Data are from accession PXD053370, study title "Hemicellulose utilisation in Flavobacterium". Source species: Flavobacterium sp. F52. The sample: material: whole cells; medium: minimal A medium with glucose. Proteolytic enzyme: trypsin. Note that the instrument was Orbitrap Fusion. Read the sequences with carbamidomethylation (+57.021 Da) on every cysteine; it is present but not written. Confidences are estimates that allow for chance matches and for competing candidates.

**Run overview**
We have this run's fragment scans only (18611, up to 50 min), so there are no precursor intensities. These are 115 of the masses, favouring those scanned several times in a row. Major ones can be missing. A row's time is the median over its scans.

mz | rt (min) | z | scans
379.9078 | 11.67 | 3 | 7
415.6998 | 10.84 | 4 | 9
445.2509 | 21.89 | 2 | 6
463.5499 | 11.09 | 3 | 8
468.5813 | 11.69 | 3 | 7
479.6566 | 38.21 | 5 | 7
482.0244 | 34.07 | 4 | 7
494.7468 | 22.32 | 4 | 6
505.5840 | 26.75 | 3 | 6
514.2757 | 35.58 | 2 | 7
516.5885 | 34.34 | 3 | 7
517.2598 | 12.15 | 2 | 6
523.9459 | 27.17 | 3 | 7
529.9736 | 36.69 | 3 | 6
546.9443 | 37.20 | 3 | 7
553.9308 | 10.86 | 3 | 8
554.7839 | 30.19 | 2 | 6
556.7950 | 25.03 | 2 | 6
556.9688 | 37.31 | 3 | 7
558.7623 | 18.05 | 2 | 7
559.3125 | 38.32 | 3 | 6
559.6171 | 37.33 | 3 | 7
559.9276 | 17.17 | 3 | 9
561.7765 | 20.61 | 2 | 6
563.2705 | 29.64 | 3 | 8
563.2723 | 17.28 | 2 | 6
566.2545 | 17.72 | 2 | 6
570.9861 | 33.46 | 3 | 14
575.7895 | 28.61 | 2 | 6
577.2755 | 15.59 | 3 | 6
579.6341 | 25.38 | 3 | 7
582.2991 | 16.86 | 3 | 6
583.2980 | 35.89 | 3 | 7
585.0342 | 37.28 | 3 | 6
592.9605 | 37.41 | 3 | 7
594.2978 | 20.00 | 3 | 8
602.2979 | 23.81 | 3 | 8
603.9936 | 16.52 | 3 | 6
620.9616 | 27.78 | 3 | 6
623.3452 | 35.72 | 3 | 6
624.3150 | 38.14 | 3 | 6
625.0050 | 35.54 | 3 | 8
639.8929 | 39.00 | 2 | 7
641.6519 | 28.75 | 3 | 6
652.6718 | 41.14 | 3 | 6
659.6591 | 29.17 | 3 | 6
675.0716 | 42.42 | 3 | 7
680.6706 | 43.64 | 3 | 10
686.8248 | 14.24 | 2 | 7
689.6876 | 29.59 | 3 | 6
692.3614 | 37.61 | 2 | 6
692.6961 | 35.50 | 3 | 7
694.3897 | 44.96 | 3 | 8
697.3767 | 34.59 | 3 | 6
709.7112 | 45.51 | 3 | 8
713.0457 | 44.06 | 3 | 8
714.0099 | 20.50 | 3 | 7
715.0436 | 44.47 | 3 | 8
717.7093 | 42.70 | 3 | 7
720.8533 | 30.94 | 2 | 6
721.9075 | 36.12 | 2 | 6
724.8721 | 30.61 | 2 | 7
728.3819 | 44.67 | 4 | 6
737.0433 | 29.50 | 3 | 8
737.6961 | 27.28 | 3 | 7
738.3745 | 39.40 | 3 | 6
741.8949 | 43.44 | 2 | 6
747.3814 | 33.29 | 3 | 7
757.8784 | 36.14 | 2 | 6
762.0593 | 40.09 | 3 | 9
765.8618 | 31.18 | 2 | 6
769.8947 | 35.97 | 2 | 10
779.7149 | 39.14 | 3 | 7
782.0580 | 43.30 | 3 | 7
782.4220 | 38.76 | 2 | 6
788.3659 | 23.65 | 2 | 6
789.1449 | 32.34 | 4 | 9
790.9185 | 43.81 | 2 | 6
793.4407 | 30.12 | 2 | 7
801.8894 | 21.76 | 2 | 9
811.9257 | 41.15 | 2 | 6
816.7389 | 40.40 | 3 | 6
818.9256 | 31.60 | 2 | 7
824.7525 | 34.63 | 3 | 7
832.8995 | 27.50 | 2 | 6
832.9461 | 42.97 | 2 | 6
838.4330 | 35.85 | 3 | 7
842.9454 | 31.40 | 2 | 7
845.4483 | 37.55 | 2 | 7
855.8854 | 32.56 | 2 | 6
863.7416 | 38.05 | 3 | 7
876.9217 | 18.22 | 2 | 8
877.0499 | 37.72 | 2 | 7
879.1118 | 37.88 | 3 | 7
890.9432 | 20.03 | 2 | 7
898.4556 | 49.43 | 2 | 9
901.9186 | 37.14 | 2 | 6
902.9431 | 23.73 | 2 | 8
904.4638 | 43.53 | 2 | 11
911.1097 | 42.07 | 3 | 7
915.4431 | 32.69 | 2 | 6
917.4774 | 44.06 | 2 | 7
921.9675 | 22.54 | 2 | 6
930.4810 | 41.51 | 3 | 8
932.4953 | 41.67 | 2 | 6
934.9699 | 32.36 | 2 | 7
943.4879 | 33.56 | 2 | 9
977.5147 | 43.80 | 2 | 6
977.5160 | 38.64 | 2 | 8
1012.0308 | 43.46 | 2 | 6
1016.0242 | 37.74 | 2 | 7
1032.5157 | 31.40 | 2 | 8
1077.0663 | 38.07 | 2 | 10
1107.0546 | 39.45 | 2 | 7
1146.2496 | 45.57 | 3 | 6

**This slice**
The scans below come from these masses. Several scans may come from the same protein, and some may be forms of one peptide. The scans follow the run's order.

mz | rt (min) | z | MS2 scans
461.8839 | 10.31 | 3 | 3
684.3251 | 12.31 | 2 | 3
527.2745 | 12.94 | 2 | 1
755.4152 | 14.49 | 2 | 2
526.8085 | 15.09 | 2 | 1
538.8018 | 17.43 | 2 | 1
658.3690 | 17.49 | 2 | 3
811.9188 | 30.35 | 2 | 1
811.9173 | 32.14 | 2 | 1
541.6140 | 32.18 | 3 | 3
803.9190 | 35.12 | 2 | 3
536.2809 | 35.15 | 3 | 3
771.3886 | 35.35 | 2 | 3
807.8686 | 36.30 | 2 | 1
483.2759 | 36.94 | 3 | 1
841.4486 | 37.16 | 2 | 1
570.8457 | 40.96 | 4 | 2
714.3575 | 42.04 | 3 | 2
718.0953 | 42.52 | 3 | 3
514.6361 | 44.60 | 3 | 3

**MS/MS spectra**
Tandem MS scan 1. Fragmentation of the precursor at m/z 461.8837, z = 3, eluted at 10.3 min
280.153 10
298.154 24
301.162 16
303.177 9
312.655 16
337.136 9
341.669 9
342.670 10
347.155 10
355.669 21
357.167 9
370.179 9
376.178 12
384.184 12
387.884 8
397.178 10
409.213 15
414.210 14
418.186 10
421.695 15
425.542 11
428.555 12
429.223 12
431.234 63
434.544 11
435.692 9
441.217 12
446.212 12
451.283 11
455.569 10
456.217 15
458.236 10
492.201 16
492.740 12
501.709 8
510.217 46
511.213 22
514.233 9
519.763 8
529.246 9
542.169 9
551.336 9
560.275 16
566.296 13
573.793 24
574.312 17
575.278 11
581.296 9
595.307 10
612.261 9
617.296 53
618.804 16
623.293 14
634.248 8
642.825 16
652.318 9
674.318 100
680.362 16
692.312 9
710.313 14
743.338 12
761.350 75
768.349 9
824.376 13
Match: M(+15.99)PHQLSGGEQQR
Estimated confidence: confident
Protein: Cell division transport system ATP-binding protein (SAMN02927916_1665, A0ABY0LKF8, Flavobacterium anhuiense)
Annotated peaks: 303.177 -> y2, 431.234 -> y3, 560.275 -> y4, 617.296 -> y5, 674.318 -> y6, 761.350 -> y7, 618.804 -> y11++, 510.217 -> b4, 623.293 -> b5, 355.669 -> b6++, 824.376 -> b8, 414.210 -> y3-NH3, 743.338 -> y7-H2O, 492.740 -> y9-H2O++, 446.212 -> b4-CH4SO, 492.201 -> b4-H2O, 692.312 -> b6-H2O, 347.155 -> b6-NH3++

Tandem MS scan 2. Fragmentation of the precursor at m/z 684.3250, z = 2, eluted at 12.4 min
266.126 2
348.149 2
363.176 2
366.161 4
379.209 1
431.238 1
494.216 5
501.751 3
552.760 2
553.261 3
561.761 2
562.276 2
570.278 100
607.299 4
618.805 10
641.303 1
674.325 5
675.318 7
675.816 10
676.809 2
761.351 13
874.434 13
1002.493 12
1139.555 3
Compared with scan 1, this peptide measures about 15.99 Da lighter. The peaks in common include that scan's y3, y6, y7 and y11++. Moved by the same mass: scan 1's b4 to 494.216, b5 to 607.299.
Match: MPHQLSGGEQQR
Estimated confidence: confident
Protein: Cell division transport system ATP-binding protein (SAMN02927916_1665, A0ABY0LKF8, Flavobacterium anhuiense)
Annotated peaks: 431.238 -> y3, 674.325 -> y6, 761.351 -> y7, 874.434 -> y8, 1002.493 -> y9, 501.751 -> y9++, 1139.555 -> y10, 570.278 -> y10++, 618.805 -> y11++, 366.161 -> b3, 494.216 -> b4, 607.299 -> b5, 561.761 -> y10-NH3++, 348.149 -> b3-H2O, 675.318 -> precursor-H2O++, 675.816 -> precursor-NH3++, 266.126 -> int(HQ), 363.176 -> int(PHQ), 379.209 -> int(HQL)

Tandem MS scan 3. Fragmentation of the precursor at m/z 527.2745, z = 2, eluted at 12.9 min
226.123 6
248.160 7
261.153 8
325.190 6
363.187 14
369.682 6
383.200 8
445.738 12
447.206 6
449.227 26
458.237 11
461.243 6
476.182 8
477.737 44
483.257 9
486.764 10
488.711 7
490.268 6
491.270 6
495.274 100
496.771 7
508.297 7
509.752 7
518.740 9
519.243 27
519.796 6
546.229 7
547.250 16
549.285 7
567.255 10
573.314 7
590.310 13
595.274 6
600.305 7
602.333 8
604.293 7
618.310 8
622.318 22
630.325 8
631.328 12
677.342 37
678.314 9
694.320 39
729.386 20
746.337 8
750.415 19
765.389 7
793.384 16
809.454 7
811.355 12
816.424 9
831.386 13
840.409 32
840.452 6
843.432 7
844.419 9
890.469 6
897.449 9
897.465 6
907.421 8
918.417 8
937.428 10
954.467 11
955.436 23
Match: VGM(+15.99)KDFVNK
Estimated confidence: confident
Protein: Cell division transport system ATP-binding protein (SAMN02927916_1665, A0ABY0LKF8, Flavobacterium anhuiense)
Annotated peaks: 261.153 -> y2, 622.318 -> y5, 750.415 -> y6, 897.449 -> y7, 449.227 -> y7++, 954.467 -> y8, 477.737 -> y8++, 547.250 -> b5, 694.320 -> b6, 793.384 -> b7, 907.421 -> b8, 490.268 -> y4-NH3, 890.469 -> y8-CH4SO, 937.428 -> y8-NH3, 445.738 -> y8-CH4SO++, 483.257 -> b5-CH4SO, 630.325 -> b6-CH4SO, 729.386 -> b7-CH4SO, 843.432 -> b8-CH4SO, 765.389 -> a7, 495.274 -> precursor-CH4SO++

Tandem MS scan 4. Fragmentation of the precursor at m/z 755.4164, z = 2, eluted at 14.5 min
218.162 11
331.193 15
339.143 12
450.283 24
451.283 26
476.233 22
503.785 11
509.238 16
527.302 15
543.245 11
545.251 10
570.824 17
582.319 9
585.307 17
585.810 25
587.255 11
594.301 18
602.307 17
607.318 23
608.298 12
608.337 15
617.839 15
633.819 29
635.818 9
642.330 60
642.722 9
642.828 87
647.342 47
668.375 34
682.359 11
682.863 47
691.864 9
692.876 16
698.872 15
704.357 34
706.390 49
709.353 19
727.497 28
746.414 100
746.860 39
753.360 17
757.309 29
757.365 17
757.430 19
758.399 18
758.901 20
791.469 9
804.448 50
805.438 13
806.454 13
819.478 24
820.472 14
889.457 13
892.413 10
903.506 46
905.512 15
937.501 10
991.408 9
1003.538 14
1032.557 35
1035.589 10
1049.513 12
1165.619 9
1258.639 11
Match: LINHEVLSKEEAK
Estimated confidence: confident
Protein: Anthranilate phosphoribosyltransferase (trpD, A0A444W4S1, Flavobacterium anhuiense)
Annotated peaks: 476.233 -> y4, 804.448 -> y7, 903.506 -> y8, 1032.557 -> y9, 585.307 -> y10++, 642.330 -> y11++, 698.872 -> y12++, 607.318 -> b5, 706.390 -> b6, 819.478 -> b7, 582.319 -> b10++, 682.359 -> b12++, 633.819 -> y11-NH3++, 791.469 -> a7, 746.414 -> precursor-H2O++, 642.828 -> y11++ isotope

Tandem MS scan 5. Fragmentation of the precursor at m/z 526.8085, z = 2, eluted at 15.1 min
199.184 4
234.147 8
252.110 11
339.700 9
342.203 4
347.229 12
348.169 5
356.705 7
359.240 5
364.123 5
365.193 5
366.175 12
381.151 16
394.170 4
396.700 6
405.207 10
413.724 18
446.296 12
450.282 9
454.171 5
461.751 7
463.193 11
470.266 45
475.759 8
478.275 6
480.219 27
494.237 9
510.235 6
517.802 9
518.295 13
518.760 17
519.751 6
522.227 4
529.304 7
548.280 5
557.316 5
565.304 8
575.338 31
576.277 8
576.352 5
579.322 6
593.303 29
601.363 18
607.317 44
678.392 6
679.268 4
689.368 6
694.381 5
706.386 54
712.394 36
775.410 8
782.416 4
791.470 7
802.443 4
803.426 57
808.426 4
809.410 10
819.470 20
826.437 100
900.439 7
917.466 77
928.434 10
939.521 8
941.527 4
Against scan 4, this peptide measures about 457.22 Da lighter. The peaks in common include scan 4's b5, b6 and b7. Moved by the same mass, divided by the ion's charge: scan 4's y7 to 347.229 (y3 here), y8 to 446.296 (y4 here), y9 to 575.338 (y5 here), y10++ to 356.705 (y6++ here), y11++ to 413.724 (y7++ here).
Match: LINHEVLSK
Estimated confidence: confident
Protein: Anthranilate phosphoribosyltransferase (trpD, A0A444W4S1, Flavobacterium anhuiense)
Annotated peaks: 234.147 -> y2, 347.229 -> y3, 446.296 -> y4, 575.338 -> y5, 712.394 -> y6, 356.705 -> y6++, 826.437 -> y7, 413.724 -> y7++, 939.521 -> y8, 470.266 -> y8++, 478.275 -> b4, 607.317 -> b5, 706.386 -> b6, 819.470 -> b7, 694.381 -> y6-H2O, 808.426 -> y7-H2O, 809.410 -> y7-NH3, 405.207 -> y7-NH3++, 461.751 -> y8-NH3++, 802.443 -> b7-NH3, 450.282 -> a4, 579.322 -> a5, 678.392 -> a6, 791.470 -> a7, 517.802 -> precursor-H2O++, 518.295 -> precursor-NH3++, 252.110 -> int(NH), 342.203 -> int(EVL), 365.193 -> int(INH), 366.175 -> int(HEV), 381.151 -> int(NHE), 480.219 -> int(NHEV), 494.237 -> int(INHE)

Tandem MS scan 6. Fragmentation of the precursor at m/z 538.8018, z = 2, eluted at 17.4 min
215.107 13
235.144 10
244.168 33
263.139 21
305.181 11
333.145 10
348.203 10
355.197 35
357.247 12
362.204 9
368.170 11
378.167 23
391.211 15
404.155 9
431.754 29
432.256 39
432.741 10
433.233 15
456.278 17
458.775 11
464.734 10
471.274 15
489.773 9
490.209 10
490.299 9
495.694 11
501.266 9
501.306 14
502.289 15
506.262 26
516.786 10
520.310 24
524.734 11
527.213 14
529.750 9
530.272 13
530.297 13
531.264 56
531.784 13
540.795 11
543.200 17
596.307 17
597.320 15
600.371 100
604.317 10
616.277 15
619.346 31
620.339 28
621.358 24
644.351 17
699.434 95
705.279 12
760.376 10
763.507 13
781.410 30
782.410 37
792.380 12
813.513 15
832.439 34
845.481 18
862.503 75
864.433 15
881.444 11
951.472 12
Match: DVYVVKEPK
Estimated confidence: confident
Protein: Transcriptional regulatory protein SrrA (srrA_1, A0AAC9GJR4, Flavobacterium anhuiense)
Annotated peaks: 244.168 -> y2, 501.306 -> y4, 600.371 -> y5, 699.434 -> y6, 862.503 -> y7, 431.754 -> y7++, 215.107 -> b2, 378.167 -> b3, 355.197 -> y3-H2O, 845.481 -> y7-NH3, 530.297 -> precursor-NH3++, 490.299 -> int(YVVK)

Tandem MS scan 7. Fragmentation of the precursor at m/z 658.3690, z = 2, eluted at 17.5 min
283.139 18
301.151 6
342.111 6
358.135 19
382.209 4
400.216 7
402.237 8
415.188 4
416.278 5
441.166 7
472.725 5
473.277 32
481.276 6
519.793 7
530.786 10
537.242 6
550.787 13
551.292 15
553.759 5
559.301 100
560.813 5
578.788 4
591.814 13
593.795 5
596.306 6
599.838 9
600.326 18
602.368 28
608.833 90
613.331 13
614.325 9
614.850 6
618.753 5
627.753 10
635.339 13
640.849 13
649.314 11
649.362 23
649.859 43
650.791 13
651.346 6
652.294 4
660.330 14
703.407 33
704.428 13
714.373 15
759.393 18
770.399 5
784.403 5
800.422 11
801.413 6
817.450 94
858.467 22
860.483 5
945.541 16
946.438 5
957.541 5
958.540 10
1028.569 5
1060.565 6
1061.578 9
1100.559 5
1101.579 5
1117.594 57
Match: VVGDKNTSLNLR
Estimated confidence: confident
Protein: Transcriptional regulatory protein SrrA (srrA_1, A0AAC9GJR4, Flavobacterium anhuiense)
Annotated peaks: 602.368 -> y5, 703.407 -> y6, 817.450 -> y7, 945.541 -> y8, 473.277 -> y8++, 1060.565 -> y9, 530.786 -> y9++, 1117.594 -> y10, 559.301 -> y10++, 608.833 -> y11++, 613.331 -> b6, 714.373 -> b7, 801.413 -> b8, 800.422 -> y7-NH3, 1100.559 -> y10-NH3, 550.787 -> y10-NH3++, 599.838 -> y11-H2O++, 600.326 -> y11-NH3++, 481.276 -> b5-H2O, 596.306 -> b6-NH3, 649.362 -> precursor-H2O++, 649.859 -> precursor-NH3++, 301.151 -> int(GDK), 400.216 -> int(VGDK), 551.292 -> y10-NH3++ isotope
Probably mixed in: NGDAVVVQAENAK/2 at m/z 657.83, with 358.135 -> b4, 660.330 -> y6, 759.393 -> y7, 858.467 -> y8, 1028.569 -> y10

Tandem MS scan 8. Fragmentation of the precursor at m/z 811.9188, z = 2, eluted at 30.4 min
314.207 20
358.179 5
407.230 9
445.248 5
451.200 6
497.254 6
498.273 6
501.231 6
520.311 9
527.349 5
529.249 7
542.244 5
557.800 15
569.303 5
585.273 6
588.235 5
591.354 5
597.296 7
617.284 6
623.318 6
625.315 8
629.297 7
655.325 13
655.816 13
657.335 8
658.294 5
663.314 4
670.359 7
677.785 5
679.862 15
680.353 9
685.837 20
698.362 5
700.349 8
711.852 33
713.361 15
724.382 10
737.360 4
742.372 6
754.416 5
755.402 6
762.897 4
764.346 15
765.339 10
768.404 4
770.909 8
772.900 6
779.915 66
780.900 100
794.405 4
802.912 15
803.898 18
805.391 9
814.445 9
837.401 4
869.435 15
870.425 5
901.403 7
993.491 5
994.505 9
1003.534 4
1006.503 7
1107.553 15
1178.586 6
Match: TVIMATHDYALLM(+15.99)K
Estimated confidence: probable
Could also be: TIVMATHDYALLM(+15.99)K [unlikely]
Another sequence also explains some of the peaks.
Protein: Cell division transport system ATP-binding protein (SAMN02927916_1665, A0ABY0LKF8, Flavobacterium anhuiense)
Annotated peaks for the leading candidate: 407.230 -> y3, 520.311 -> y4, 591.354 -> y5, 754.416 -> y6, 1006.503 -> y8, 1107.553 -> y9, 1178.586 -> y10, 655.325 -> y11++, 711.852 -> y12++, 314.207 -> b3, 445.248 -> b4, 623.318 -> y11-CH4SO++, 679.862 -> y12-CH4SO++, 498.273 -> b5-H2O, 779.915 -> precursor-CH4SO++, 802.912 -> precursor-H2O++

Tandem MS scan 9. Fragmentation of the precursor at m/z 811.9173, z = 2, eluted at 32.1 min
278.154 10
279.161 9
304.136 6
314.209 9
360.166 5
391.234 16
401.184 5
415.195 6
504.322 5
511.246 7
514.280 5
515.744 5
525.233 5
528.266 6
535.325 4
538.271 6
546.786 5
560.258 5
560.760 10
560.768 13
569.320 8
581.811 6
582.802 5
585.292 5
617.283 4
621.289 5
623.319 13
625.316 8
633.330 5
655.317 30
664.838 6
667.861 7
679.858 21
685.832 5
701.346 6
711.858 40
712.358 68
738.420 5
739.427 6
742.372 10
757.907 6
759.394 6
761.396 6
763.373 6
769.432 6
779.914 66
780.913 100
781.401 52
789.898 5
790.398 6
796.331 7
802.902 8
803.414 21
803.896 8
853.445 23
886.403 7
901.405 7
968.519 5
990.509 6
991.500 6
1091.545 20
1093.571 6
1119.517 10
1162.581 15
The same precursor as scan 8, but 2 min later. A modification may sit on another residue here, which would move the fragments between the two sites. Recurring here: scan 8's b3, y11++ and y12++.
Match: TVIM(+15.99)ATHDYALLMK
Estimated confidence: confident
Protein: Cell division transport system ATP-binding protein (SAMN02927916_1665, A0ABY0LKF8, Flavobacterium anhuiense)
Annotated peaks: 278.154 -> y2, 391.234 -> y3, 504.322 -> y4, 738.420 -> y6, 853.445 -> y7, 990.509 -> y8, 1091.545 -> y9, 1162.581 -> y10, 581.811 -> y10++, 655.317 -> y11++, 711.858 -> y12++, 761.396 -> y13++, 314.209 -> b3, 633.330 -> b6, 1119.517 -> b10, 560.258 -> b10++, 623.319 -> y11-CH4SO++, 679.858 -> y12-CH4SO++, 514.280 -> b5-H2O, 515.744 -> b9-H2O++, 779.914 -> precursor-CH4SO++, 802.902 -> precursor-H2O++, 803.414 -> precursor-NH3++, 712.358 -> y12++ isotope

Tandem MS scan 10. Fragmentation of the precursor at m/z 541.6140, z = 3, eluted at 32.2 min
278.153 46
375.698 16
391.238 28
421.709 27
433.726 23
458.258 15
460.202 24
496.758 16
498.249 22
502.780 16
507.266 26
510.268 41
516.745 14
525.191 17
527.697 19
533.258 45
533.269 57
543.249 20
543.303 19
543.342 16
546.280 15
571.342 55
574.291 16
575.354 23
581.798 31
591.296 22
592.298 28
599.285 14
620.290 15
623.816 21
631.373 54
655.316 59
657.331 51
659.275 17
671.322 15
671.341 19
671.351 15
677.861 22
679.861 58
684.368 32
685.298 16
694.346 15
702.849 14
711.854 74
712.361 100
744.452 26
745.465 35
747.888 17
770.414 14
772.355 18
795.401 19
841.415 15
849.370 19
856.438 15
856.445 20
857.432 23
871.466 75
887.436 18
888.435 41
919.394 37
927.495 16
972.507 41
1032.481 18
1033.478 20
Same neutral mass as scan 9, at another charge and at about the same time. Recurring here: scan 9's y2, y3, y10++, y11++ and y12++.
Match: TVIM(+15.99)ATHDYALLMK
Estimated confidence: probable
Protein: Cell division transport system ATP-binding protein (SAMN02927916_1665, A0ABY0LKF8, Flavobacterium anhuiense)
Annotated peaks: 278.153 -> y2, 391.238 -> y3, 575.354 -> y5, 546.280 -> y9++, 581.798 -> y10++, 655.316 -> y11++, 711.854 -> y12++, 679.861 -> y12-CH4SO++, 702.849 -> y12-H2O++, 712.361 -> y12++ isotope

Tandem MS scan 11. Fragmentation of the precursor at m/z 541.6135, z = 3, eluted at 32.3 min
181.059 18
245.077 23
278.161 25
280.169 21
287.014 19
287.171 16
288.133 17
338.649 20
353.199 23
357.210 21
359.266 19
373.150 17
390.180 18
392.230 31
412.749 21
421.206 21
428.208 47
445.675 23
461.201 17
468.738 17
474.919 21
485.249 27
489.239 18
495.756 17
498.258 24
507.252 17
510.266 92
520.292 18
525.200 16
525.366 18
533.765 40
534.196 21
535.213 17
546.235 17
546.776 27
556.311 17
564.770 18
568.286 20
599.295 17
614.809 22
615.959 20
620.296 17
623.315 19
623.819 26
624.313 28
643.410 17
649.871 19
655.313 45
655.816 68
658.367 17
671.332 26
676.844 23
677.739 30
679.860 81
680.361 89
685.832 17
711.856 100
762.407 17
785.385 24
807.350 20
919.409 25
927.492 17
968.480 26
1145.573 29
Match: TVIM(+15.99)ATHDYALLMK
Estimated confidence: possible
Protein: Cell division transport system ATP-binding protein (SAMN02927916_1665, A0ABY0LKF8, Flavobacterium anhuiense), if the peptide is right
Annotated peaks: 495.756 -> y8++, 655.313 -> y11++, 711.856 -> y12++, 1145.573 -> y10-NH3, 623.315 -> y11-CH4SO++, 679.860 -> y12-CH4SO++, 623.819 -> y11-CH4SO++ isotope, 655.816 -> y11++ isotope, 680.361 -> y12-CH4SO++ isotope

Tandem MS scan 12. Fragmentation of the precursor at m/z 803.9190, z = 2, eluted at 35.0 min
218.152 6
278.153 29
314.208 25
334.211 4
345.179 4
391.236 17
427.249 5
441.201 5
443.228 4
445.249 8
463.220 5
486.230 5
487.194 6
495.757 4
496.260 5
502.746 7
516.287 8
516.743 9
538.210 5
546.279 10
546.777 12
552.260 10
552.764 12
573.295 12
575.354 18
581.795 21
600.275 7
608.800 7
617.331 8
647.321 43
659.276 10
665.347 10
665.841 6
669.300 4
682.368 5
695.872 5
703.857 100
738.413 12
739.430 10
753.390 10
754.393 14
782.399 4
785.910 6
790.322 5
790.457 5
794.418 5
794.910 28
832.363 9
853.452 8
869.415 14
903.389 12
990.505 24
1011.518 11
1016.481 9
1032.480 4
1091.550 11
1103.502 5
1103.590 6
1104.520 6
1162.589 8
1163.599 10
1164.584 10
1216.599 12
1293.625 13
Compared with scan 9, the neutral mass is about 16.00 Da lighter. The peaks in common include scan 9's b3, y2, y3, y6, y7, y8, y9 and y10. Moved by the same mass, divided by the ion's charge: scan 9's b6 to 617.331, b10 to 1103.502, b10++ to 552.260, y11++ to 647.321, y12++ to 703.857.
Match: TVIMATHDYALLMK
Estimated confidence: probable
Protein: Cell division transport system ATP-binding protein (SAMN02927916_1665, A0ABY0LKF8, Flavobacterium anhuiense)
Annotated peaks: 278.153 -> y2, 391.236 -> y3, 575.354 -> y5, 738.413 -> y6, 853.452 -> y7, 990.505 -> y8, 495.757 -> y8++, 1091.550 -> y9, 546.279 -> y9++, 1162.589 -> y10, 581.795 -> y10++, 1293.625 -> y11, 647.321 -> y11++, 703.857 -> y12++, 753.390 -> y13++, 314.208 -> b3, 445.249 -> b4, 516.287 -> b5, 617.331 -> b6, 754.393 -> b7, 869.415 -> b8, 1032.480 -> b9, 516.743 -> b9++, 1103.502 -> b10, 552.260 -> b10++, 1216.599 -> b11, 608.800 -> b11++, 665.347 -> b12++, 573.295 -> y10-NH3++, 794.910 -> precursor-H2O++, 463.220 -> int(DYAL), 487.194 -> int(HDYA), 496.260 -> y8++ isotope, 546.777 -> y9++ isotope, 552.764 -> b10++ isotope, 1163.599 -> y10 isotope

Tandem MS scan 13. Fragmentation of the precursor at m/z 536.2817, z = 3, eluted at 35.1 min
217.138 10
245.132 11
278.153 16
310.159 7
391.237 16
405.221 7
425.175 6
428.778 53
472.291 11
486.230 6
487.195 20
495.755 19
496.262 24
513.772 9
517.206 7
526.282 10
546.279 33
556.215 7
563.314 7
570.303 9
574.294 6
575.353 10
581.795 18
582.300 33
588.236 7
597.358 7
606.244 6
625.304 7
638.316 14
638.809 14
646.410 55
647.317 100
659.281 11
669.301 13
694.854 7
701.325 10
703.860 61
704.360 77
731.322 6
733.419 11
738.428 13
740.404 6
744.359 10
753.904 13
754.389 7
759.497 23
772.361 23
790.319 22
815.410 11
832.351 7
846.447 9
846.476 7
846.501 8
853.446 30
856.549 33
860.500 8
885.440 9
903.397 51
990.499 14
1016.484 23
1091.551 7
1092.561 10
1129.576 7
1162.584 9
The same neutral mass as scan 12, in a different charge state and at about the same time. Shared peaks include scan 12's y8, y8++, y9, y9++, y10, y10++, y11++ and y12++.
Match: TVIMATHDYALLMK
Estimated confidence: confident
Protein: Cell division transport system ATP-binding protein (SAMN02927916_1665, A0ABY0LKF8, Flavobacterium anhuiense)
Annotated peaks: 278.153 -> y2, 391.237 -> y3, 575.353 -> y5, 738.428 -> y6, 853.446 -> y7, 990.499 -> y8, 495.755 -> y8++, 1091.551 -> y9, 546.279 -> y9++, 1162.584 -> y10, 581.795 -> y10++, 647.317 -> y11++, 703.860 -> y12++, 754.389 -> b7, 638.316 -> y11-H2O++, 638.809 -> y11-NH3++, 694.854 -> y12-H2O++, 425.175 -> int(ATHD), 704.360 -> y12++ isotope

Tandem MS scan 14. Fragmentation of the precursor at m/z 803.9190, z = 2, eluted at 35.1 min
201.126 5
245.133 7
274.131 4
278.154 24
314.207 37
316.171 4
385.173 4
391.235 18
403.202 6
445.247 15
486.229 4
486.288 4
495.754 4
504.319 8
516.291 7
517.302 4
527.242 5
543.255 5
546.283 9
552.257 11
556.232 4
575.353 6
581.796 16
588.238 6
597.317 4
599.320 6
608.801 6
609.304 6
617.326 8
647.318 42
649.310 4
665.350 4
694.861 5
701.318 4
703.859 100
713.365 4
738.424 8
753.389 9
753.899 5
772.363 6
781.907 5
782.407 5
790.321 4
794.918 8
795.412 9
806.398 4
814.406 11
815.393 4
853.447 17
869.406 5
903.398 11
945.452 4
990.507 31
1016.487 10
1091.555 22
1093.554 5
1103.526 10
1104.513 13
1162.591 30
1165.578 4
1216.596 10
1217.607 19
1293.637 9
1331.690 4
The same precursor as scan 12 and at about the same time. Shared peaks include scan 12's y9, y9++, y10, y10++, y11, y11++, y12++ and y13++.
Match: TVIMATHDYALLMK
Estimated confidence: confident
Protein: Cell division transport system ATP-binding protein (SAMN02927916_1665, A0ABY0LKF8, Flavobacterium anhuiense)
Annotated peaks: 278.154 -> y2, 391.235 -> y3, 504.319 -> y4, 575.353 -> y5, 738.424 -> y6, 853.447 -> y7, 990.507 -> y8, 495.754 -> y8++, 1091.555 -> y9, 546.283 -> y9++, 1162.591 -> y10, 581.796 -> y10++, 1293.637 -> y11, 647.318 -> y11++, 703.859 -> y12++, 753.389 -> y13++, 201.126 -> b2, 314.207 -> b3, 445.247 -> b4, 516.291 -> b5, 617.326 -> b6, 869.406 -> b8, 1103.526 -> b10, 552.257 -> b10++, 1216.596 -> b11, 608.801 -> b11++, 665.350 -> b12++, 694.861 -> y12-H2O++, 599.320 -> b6-H2O, 543.255 -> b10-H2O++, 794.918 -> precursor-H2O++, 795.412 -> precursor-NH3++, 245.133 -> int(IM), 316.171 -> int(IMA), 609.304 -> b11++ isotope

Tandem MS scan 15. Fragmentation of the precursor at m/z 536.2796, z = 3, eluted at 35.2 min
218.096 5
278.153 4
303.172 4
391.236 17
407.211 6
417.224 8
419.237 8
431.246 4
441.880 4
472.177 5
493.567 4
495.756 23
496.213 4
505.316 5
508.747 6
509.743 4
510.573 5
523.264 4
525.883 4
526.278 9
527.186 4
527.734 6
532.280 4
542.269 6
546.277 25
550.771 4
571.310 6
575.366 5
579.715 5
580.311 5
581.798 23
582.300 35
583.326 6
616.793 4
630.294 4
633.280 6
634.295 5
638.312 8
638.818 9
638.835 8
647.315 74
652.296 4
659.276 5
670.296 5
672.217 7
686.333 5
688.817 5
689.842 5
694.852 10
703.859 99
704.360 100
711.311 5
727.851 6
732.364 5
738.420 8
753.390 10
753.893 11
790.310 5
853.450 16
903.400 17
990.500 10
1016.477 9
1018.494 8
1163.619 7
Same precursor as scan 13 and at about the same time. Shared peaks include that scan's y6, y7, y8, y8++, y9++, y10++, y11++ and y12++.
Match: TVIMATHDYALLMK
Estimated confidence: confident
Protein: Cell division transport system ATP-binding protein (SAMN02927916_1665, A0ABY0LKF8, Flavobacterium anhuiense)
Annotated peaks: 278.153 -> y2, 391.236 -> y3, 575.366 -> y5, 738.420 -> y6, 853.450 -> y7, 990.500 -> y8, 495.756 -> y8++, 546.277 -> y9++, 581.798 -> y10++, 647.315 -> y11++, 703.859 -> y12++, 753.390 -> y13++, 638.312 -> y11-H2O++, 694.852 -> y12-H2O++, 638.818 -> y11-H2O++ isotope, 704.360 -> y12++ isotope, 753.893 -> y13++ isotope

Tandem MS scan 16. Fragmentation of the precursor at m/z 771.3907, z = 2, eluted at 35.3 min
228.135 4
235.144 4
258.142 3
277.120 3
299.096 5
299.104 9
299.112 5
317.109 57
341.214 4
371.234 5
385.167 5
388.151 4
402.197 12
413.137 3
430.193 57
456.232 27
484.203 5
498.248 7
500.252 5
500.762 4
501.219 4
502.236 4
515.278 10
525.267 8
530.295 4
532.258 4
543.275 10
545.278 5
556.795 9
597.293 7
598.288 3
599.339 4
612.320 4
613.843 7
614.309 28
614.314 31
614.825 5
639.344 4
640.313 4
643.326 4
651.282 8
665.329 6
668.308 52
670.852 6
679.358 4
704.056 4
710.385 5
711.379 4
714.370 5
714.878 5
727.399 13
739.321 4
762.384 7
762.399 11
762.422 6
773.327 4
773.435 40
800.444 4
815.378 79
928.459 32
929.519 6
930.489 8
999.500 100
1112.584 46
Match: DSNIIAIFPDHGSR
Estimated confidence: confident
Protein: Cystathionine beta-synthase (cbs_1, A0AAC9CX68, Flavobacterium anhuiense)
Annotated peaks: 456.232 -> y4, 668.308 -> y6, 815.378 -> y7, 928.459 -> y8, 999.500 -> y9, 500.252 -> y9++, 1112.584 -> y10, 556.795 -> y10++, 317.109 -> b3, 430.193 -> b4, 543.275 -> b5, 614.314 -> b6, 727.399 -> b7, 651.282 -> y6-NH3, 299.096 -> b3-H2O, 525.267 -> b5-H2O, 597.293 -> b6-NH3, 402.197 -> a4, 515.278 -> a5, 762.384 -> precursor-H2O++, 228.135 -> int(NI)

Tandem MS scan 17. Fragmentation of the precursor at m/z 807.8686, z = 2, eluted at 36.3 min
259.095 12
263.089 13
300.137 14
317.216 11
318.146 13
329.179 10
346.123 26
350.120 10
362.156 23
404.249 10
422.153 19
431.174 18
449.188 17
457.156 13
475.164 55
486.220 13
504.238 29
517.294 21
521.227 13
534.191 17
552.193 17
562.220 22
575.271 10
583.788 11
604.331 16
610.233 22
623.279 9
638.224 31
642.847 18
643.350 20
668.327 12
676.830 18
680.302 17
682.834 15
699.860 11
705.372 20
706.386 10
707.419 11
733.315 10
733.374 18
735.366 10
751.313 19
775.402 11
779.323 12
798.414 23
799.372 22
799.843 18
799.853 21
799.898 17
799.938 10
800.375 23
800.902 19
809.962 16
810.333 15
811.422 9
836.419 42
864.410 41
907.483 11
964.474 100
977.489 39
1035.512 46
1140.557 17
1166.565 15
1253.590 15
Match: SEEEYIMEEAIGSK
Estimated confidence: likely
Could also be: SEEEYLMEEAIGSK [unlikely]
The sequence fits with Ile and with Leu.
Protein: Transcriptional regulatory protein SrrA (srrA_1, A0AAC9GJR4, Flavobacterium anhuiense)
Annotated peaks for the leading candidate: 404.249 -> y4, 604.331 -> y6, 733.374 -> y7, 864.410 -> y8, 977.489 -> y9, 1140.557 -> y10, 346.123 -> b3, 475.164 -> b4, 638.224 -> b5, 751.313 -> b6, 457.156 -> b4-H2O, 610.233 -> a5, 329.179 -> int(AIGS), 422.153 -> int(EEY)

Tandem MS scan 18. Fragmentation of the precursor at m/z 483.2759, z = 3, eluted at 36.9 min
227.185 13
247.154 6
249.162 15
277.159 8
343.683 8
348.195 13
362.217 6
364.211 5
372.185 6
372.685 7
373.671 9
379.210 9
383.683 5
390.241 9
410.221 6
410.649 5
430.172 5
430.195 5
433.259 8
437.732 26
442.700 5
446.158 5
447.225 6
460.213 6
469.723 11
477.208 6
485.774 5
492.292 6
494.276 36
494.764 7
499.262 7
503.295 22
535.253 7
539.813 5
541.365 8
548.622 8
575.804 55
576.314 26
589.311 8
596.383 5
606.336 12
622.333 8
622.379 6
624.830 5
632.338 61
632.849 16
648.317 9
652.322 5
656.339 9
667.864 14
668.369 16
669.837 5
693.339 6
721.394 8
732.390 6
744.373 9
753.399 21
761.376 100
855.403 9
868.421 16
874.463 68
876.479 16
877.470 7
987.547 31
Match: IALYIIEEAERK
Estimated confidence: confident
Protein: Cystathionine beta-synthase (cbs_1, A0AAC9CX68, Flavobacterium anhuiense)
Annotated peaks: 503.295 -> y4, 632.338 -> y5, 761.376 -> y6, 874.463 -> y7, 437.732 -> y7++, 987.547 -> y8, 494.276 -> y8++, 575.804 -> y9++, 667.864 -> y11++, 372.185 -> y6-H2O++, 372.685 -> y6-NH3++, 668.369 -> y11++ isotope

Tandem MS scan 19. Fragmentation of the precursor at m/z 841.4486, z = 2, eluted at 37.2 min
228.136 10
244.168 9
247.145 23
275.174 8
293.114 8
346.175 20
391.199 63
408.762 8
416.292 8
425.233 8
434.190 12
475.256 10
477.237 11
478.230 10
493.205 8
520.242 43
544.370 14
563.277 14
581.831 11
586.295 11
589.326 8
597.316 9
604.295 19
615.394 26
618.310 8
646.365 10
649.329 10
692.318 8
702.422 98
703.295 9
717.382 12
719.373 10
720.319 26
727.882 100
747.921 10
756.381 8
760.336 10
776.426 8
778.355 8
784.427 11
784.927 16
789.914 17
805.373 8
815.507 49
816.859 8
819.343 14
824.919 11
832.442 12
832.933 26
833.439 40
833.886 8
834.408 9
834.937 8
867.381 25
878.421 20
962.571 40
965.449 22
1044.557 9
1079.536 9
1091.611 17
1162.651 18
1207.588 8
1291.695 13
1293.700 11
Match: NLYEAEFLSAQLKR
Estimated confidence: possible
Could also be: NLYEAEFLSAQIKR [possible]
The sequence fits with Ile and with Leu.
Protein: Transcriptional regulatory protein SrrA (srrA_1, A0AAC9GJR4, Flavobacterium anhuiense)
Annotated peaks for the leading candidate: 416.292 -> y3, 615.394 -> y5, 702.422 -> y6, 815.507 -> y7, 962.571 -> y8, 1091.611 -> y9, 1162.651 -> y10, 581.831 -> y10++, 1291.695 -> y11, 646.365 -> y11++, 727.882 -> y12++, 784.427 -> y13++, 228.136 -> b2, 391.199 -> b3, 520.242 -> b4, 720.319 -> b6, 867.381 -> b7, 719.373 -> y12-NH3++, 703.295 -> b6-NH3, 832.442 -> precursor-H2O++, 832.933 -> precursor-NH3++, 293.114 -> int(YE), 477.237 -> int(LYEA), 784.927 -> y13++ isotope, 833.439 -> precursor-NH3++ isotope

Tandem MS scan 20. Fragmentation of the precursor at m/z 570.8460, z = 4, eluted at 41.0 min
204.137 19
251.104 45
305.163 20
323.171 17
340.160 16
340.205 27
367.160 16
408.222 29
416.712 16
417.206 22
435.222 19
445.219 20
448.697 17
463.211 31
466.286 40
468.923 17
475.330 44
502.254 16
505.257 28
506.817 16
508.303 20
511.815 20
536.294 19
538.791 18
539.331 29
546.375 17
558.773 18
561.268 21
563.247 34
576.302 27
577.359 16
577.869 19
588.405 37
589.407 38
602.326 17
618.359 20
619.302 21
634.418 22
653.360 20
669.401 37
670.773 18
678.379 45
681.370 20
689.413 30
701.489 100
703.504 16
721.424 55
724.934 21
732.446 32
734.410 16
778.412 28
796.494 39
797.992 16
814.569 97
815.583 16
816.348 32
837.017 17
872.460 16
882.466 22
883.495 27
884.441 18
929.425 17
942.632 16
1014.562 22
Match: IADYLIKPVNPNQILLSLKK
Estimated confidence: confident
Protein: Transcriptional regulatory protein SrrA (srrA_1, A0AAC9GJR4, Flavobacterium anhuiense)
Annotated peaks: 588.405 -> y5, 701.489 -> y6, 814.569 -> y7, 942.632 -> y8, 577.359 -> y10++, 732.446 -> y13++, 796.494 -> y14++, 463.211 -> b4, 576.302 -> b5, 435.222 -> a4, 340.160 -> int(PNQ), 408.222 -> int(PVNP)

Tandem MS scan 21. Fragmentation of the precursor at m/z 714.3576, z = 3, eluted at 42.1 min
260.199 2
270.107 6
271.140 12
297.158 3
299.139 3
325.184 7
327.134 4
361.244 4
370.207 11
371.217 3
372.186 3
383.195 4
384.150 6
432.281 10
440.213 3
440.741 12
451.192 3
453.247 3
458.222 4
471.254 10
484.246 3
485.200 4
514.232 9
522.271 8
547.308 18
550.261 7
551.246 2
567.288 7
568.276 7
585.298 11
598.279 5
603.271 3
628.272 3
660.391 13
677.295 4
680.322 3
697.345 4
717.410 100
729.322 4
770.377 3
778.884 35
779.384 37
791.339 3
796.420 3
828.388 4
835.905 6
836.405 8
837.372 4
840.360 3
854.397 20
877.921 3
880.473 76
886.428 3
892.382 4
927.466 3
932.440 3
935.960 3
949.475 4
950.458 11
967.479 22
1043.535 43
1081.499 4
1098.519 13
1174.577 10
Match: GNVVTNPGDLMYYGIDATIK
Estimated confidence: confident
Annotated peaks: 260.199 -> y2, 361.244 -> y3, 432.281 -> y4, 547.308 -> y5, 660.391 -> y6, 717.410 -> y7, 880.473 -> y8, 440.741 -> y8++, 1043.535 -> y9, 522.271 -> y9++, 1174.577 -> y10, 778.884 -> y14++, 835.905 -> y15++, 886.428 -> y16++, 935.960 -> y17++, 271.140 -> b3, 370.207 -> b4, 471.254 -> b5, 585.298 -> b6, 854.397 -> b9, 967.479 -> b10, 1098.519 -> b11, 770.377 -> y14-NH3++, 877.921 -> y16-NH3++, 453.247 -> b5-H2O, 567.288 -> b6-H2O, 568.276 -> b6-NH3, 837.372 -> b9-NH3, 949.475 -> b10-H2O, 950.458 -> b10-NH3, 1081.499 -> b11-NH3, 270.107 -> int(PGD), 299.139 -> int(YY-CO), 327.134 -> int(YY), 384.150 -> int(NPGD), 514.232 -> int(PGDLM), 677.295 -> int(PGDLMY), 779.384 -> y14++ isotope, 836.405 -> y15++ isotope

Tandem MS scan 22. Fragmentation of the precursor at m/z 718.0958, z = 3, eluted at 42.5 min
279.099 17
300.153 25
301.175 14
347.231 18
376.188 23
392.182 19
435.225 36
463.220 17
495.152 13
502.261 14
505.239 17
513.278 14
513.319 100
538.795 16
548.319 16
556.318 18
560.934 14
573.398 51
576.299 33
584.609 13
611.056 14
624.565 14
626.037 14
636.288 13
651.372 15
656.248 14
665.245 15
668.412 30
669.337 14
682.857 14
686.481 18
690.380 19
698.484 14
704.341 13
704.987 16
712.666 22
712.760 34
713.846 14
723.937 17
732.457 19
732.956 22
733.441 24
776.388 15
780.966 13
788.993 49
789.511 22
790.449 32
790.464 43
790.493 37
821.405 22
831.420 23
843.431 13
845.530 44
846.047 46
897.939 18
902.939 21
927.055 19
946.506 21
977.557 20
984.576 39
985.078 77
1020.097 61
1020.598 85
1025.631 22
Compared with scan 20, the neutral mass is about 128.09 Da lighter. Shared peaks include that scan's b4 and b5. Moved by the same mass, divided by the ion's charge: scan 20's y6 to 573.398 (y5 here), y7 to 686.481 (y6 here), y10++ to 513.319 (y9++ here), y13++ to 668.412 (y12++ here), y14++ to 732.457 (y13++ here).
Match: IADYLIKPVNPNQILLSLK
Estimated confidence: confident
Protein: Transcriptional regulatory protein SrrA (srrA_1, A0AAC9GJR4, Flavobacterium anhuiense)
Annotated peaks: 347.231 -> y3, 573.398 -> y5, 686.481 -> y6, 1025.631 -> y9, 513.319 -> y9++, 668.412 -> y12++, 732.457 -> y13++, 788.993 -> y14++, 845.530 -> y15++, 927.055 -> y16++, 984.576 -> y17++, 1020.097 -> y18++, 300.153 -> b3, 463.220 -> b4, 576.299 -> b5, 790.449 -> b14++, 723.937 -> y13-NH3++, 435.225 -> a4, 392.182 -> int(DYL), 732.956 -> y13++ isotope, 985.078 -> y17++ isotope, 1020.598 -> y18++ isotope

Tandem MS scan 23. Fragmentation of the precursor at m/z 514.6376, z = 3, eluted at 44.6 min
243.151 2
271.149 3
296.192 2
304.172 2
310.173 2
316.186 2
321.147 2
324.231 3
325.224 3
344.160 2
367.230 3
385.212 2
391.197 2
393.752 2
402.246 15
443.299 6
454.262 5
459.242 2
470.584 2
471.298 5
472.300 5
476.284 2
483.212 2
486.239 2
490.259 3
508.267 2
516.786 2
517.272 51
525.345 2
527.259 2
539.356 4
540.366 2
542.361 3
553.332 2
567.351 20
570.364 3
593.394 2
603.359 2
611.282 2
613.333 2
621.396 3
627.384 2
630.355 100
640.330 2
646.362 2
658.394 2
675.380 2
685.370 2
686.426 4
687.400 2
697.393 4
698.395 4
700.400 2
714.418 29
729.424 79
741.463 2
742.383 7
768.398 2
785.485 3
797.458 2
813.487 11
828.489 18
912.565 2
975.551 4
Match: DKPILFVVIDNLR
Estimated confidence: confident
Protein: Transcriptional regulatory protein SrrA (srrA_1, A0AAC9GJR4, Flavobacterium anhuiense)
Annotated peaks: 402.246 -> y3, 517.272 -> y4, 630.355 -> y5, 729.424 -> y6, 828.489 -> y7, 975.551 -> y8, 454.262 -> b4, 567.351 -> b5, 714.418 -> b6, 813.487 -> b7, 912.565 -> b8, 613.333 -> y5-NH3, 697.393 -> b6-NH3, 539.356 -> a5, 686.426 -> a6, 785.485 -> a7, 471.298 -> int(PILF), 570.364 -> int(PILFV)

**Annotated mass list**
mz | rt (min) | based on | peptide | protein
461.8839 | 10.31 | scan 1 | M(+15.99)PHQLSGGEQQR | Cell division transport system ATP-binding protein (A0ABY0LKF8)
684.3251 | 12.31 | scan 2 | MPHQLSGGEQQR | Cell division transport system ATP-binding protein (A0ABY0LKF8)
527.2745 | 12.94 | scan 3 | VGM(+15.99)KDFVNK | Cell division transport system ATP-binding protein (A0ABY0LKF8)
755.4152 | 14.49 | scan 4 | LINHEVLSKEEAK | trpD
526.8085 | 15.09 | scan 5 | LINHEVLSK | trpD
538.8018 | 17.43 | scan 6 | DVYVVKEPK | Transcriptional regulatory protein SrrA (A0AAC9GJR4)
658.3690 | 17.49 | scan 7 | VVGDKNTSLNLR | Transcriptional regulatory protein SrrA (A0AAC9GJR4)
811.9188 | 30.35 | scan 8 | TVIMATHDYALLM(+15.99)K | Cell division transport system ATP-binding protein (A0ABY0LKF8)
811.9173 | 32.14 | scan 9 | TVIM(+15.99)ATHDYALLMK | Cell division transport system ATP-binding protein (A0ABY0LKF8)
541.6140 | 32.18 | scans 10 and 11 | TVIM(+15.99)ATHDYALLMK | Cell division transport system ATP-binding protein (A0ABY0LKF8)
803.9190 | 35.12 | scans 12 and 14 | TVIMATHDYALLMK | Cell division transport system ATP-binding protein (A0ABY0LKF8)
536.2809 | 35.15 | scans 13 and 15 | TVIMATHDYALLMK | Cell division transport system ATP-binding protein (A0ABY0LKF8)
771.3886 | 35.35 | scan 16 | DSNIIAIFPDHGSR | Cystathionine beta-synthase (A0AAC9CX68)
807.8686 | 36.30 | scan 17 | SEEEYIMEEAIGSK (I or L uncertain) | Transcriptional regulatory protein SrrA (A0AAC9GJR4)
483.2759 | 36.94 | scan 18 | IALYIIEEAERK | Cystathionine beta-synthase (A0AAC9CX68)
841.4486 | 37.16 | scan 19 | NLYEAEFLSAQLKR (I or L uncertain) | Transcriptional regulatory protein SrrA (A0AAC9GJR4)
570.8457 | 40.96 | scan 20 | IADYLIKPVNPNQILLSLKK | Transcriptional regulatory protein SrrA (A0AAC9GJR4)
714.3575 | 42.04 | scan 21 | GNVVTNPGDLMYYGIDATIK | -
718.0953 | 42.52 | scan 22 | IADYLIKPVNPNQILLSLK | Transcriptional regulatory protein SrrA (A0AAC9GJR4)
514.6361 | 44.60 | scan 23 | DKPILFVVIDNLR | Transcriptional regulatory protein SrrA (A0AAC9GJR4)

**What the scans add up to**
- Scans 1, 2, 3, 8, 9, 10, 12, 13, 14 and 15: 3 peptides of Cell division transport system ATP-binding protein (SAMN02927916_1665, A0ABY0LKF8, Flavobacterium anhuiense). These scans cover residues 151-171 and 215-228 of its 249 residues. Scan 11 may belong here too.
- Scans 4 and 5: 2 peptides of Anthranilate phosphoribosyltransferase (trpD, A0A444W4S1, Flavobacterium anhuiense). These scans cover residues 8-20 of its 330 residues.
- Scans 6, 7, 17, 19, 20, 22 and 23: 7 peptides of Transcriptional regulatory protein SrrA (srrA_1, A0AAC9GJR4, Flavobacterium anhuiense). These scans cover residues 84-117, 228-240, 305-318, 426-437 and 450-458 of its 517 residues.
- Scans 16 and 18: 2 peptides of Cystathionine beta-synthase (cbs_1, A0AAC9CX68, Flavobacterium anhuiense). These scans cover residues 71-82 and 321-334 of its 366 residues.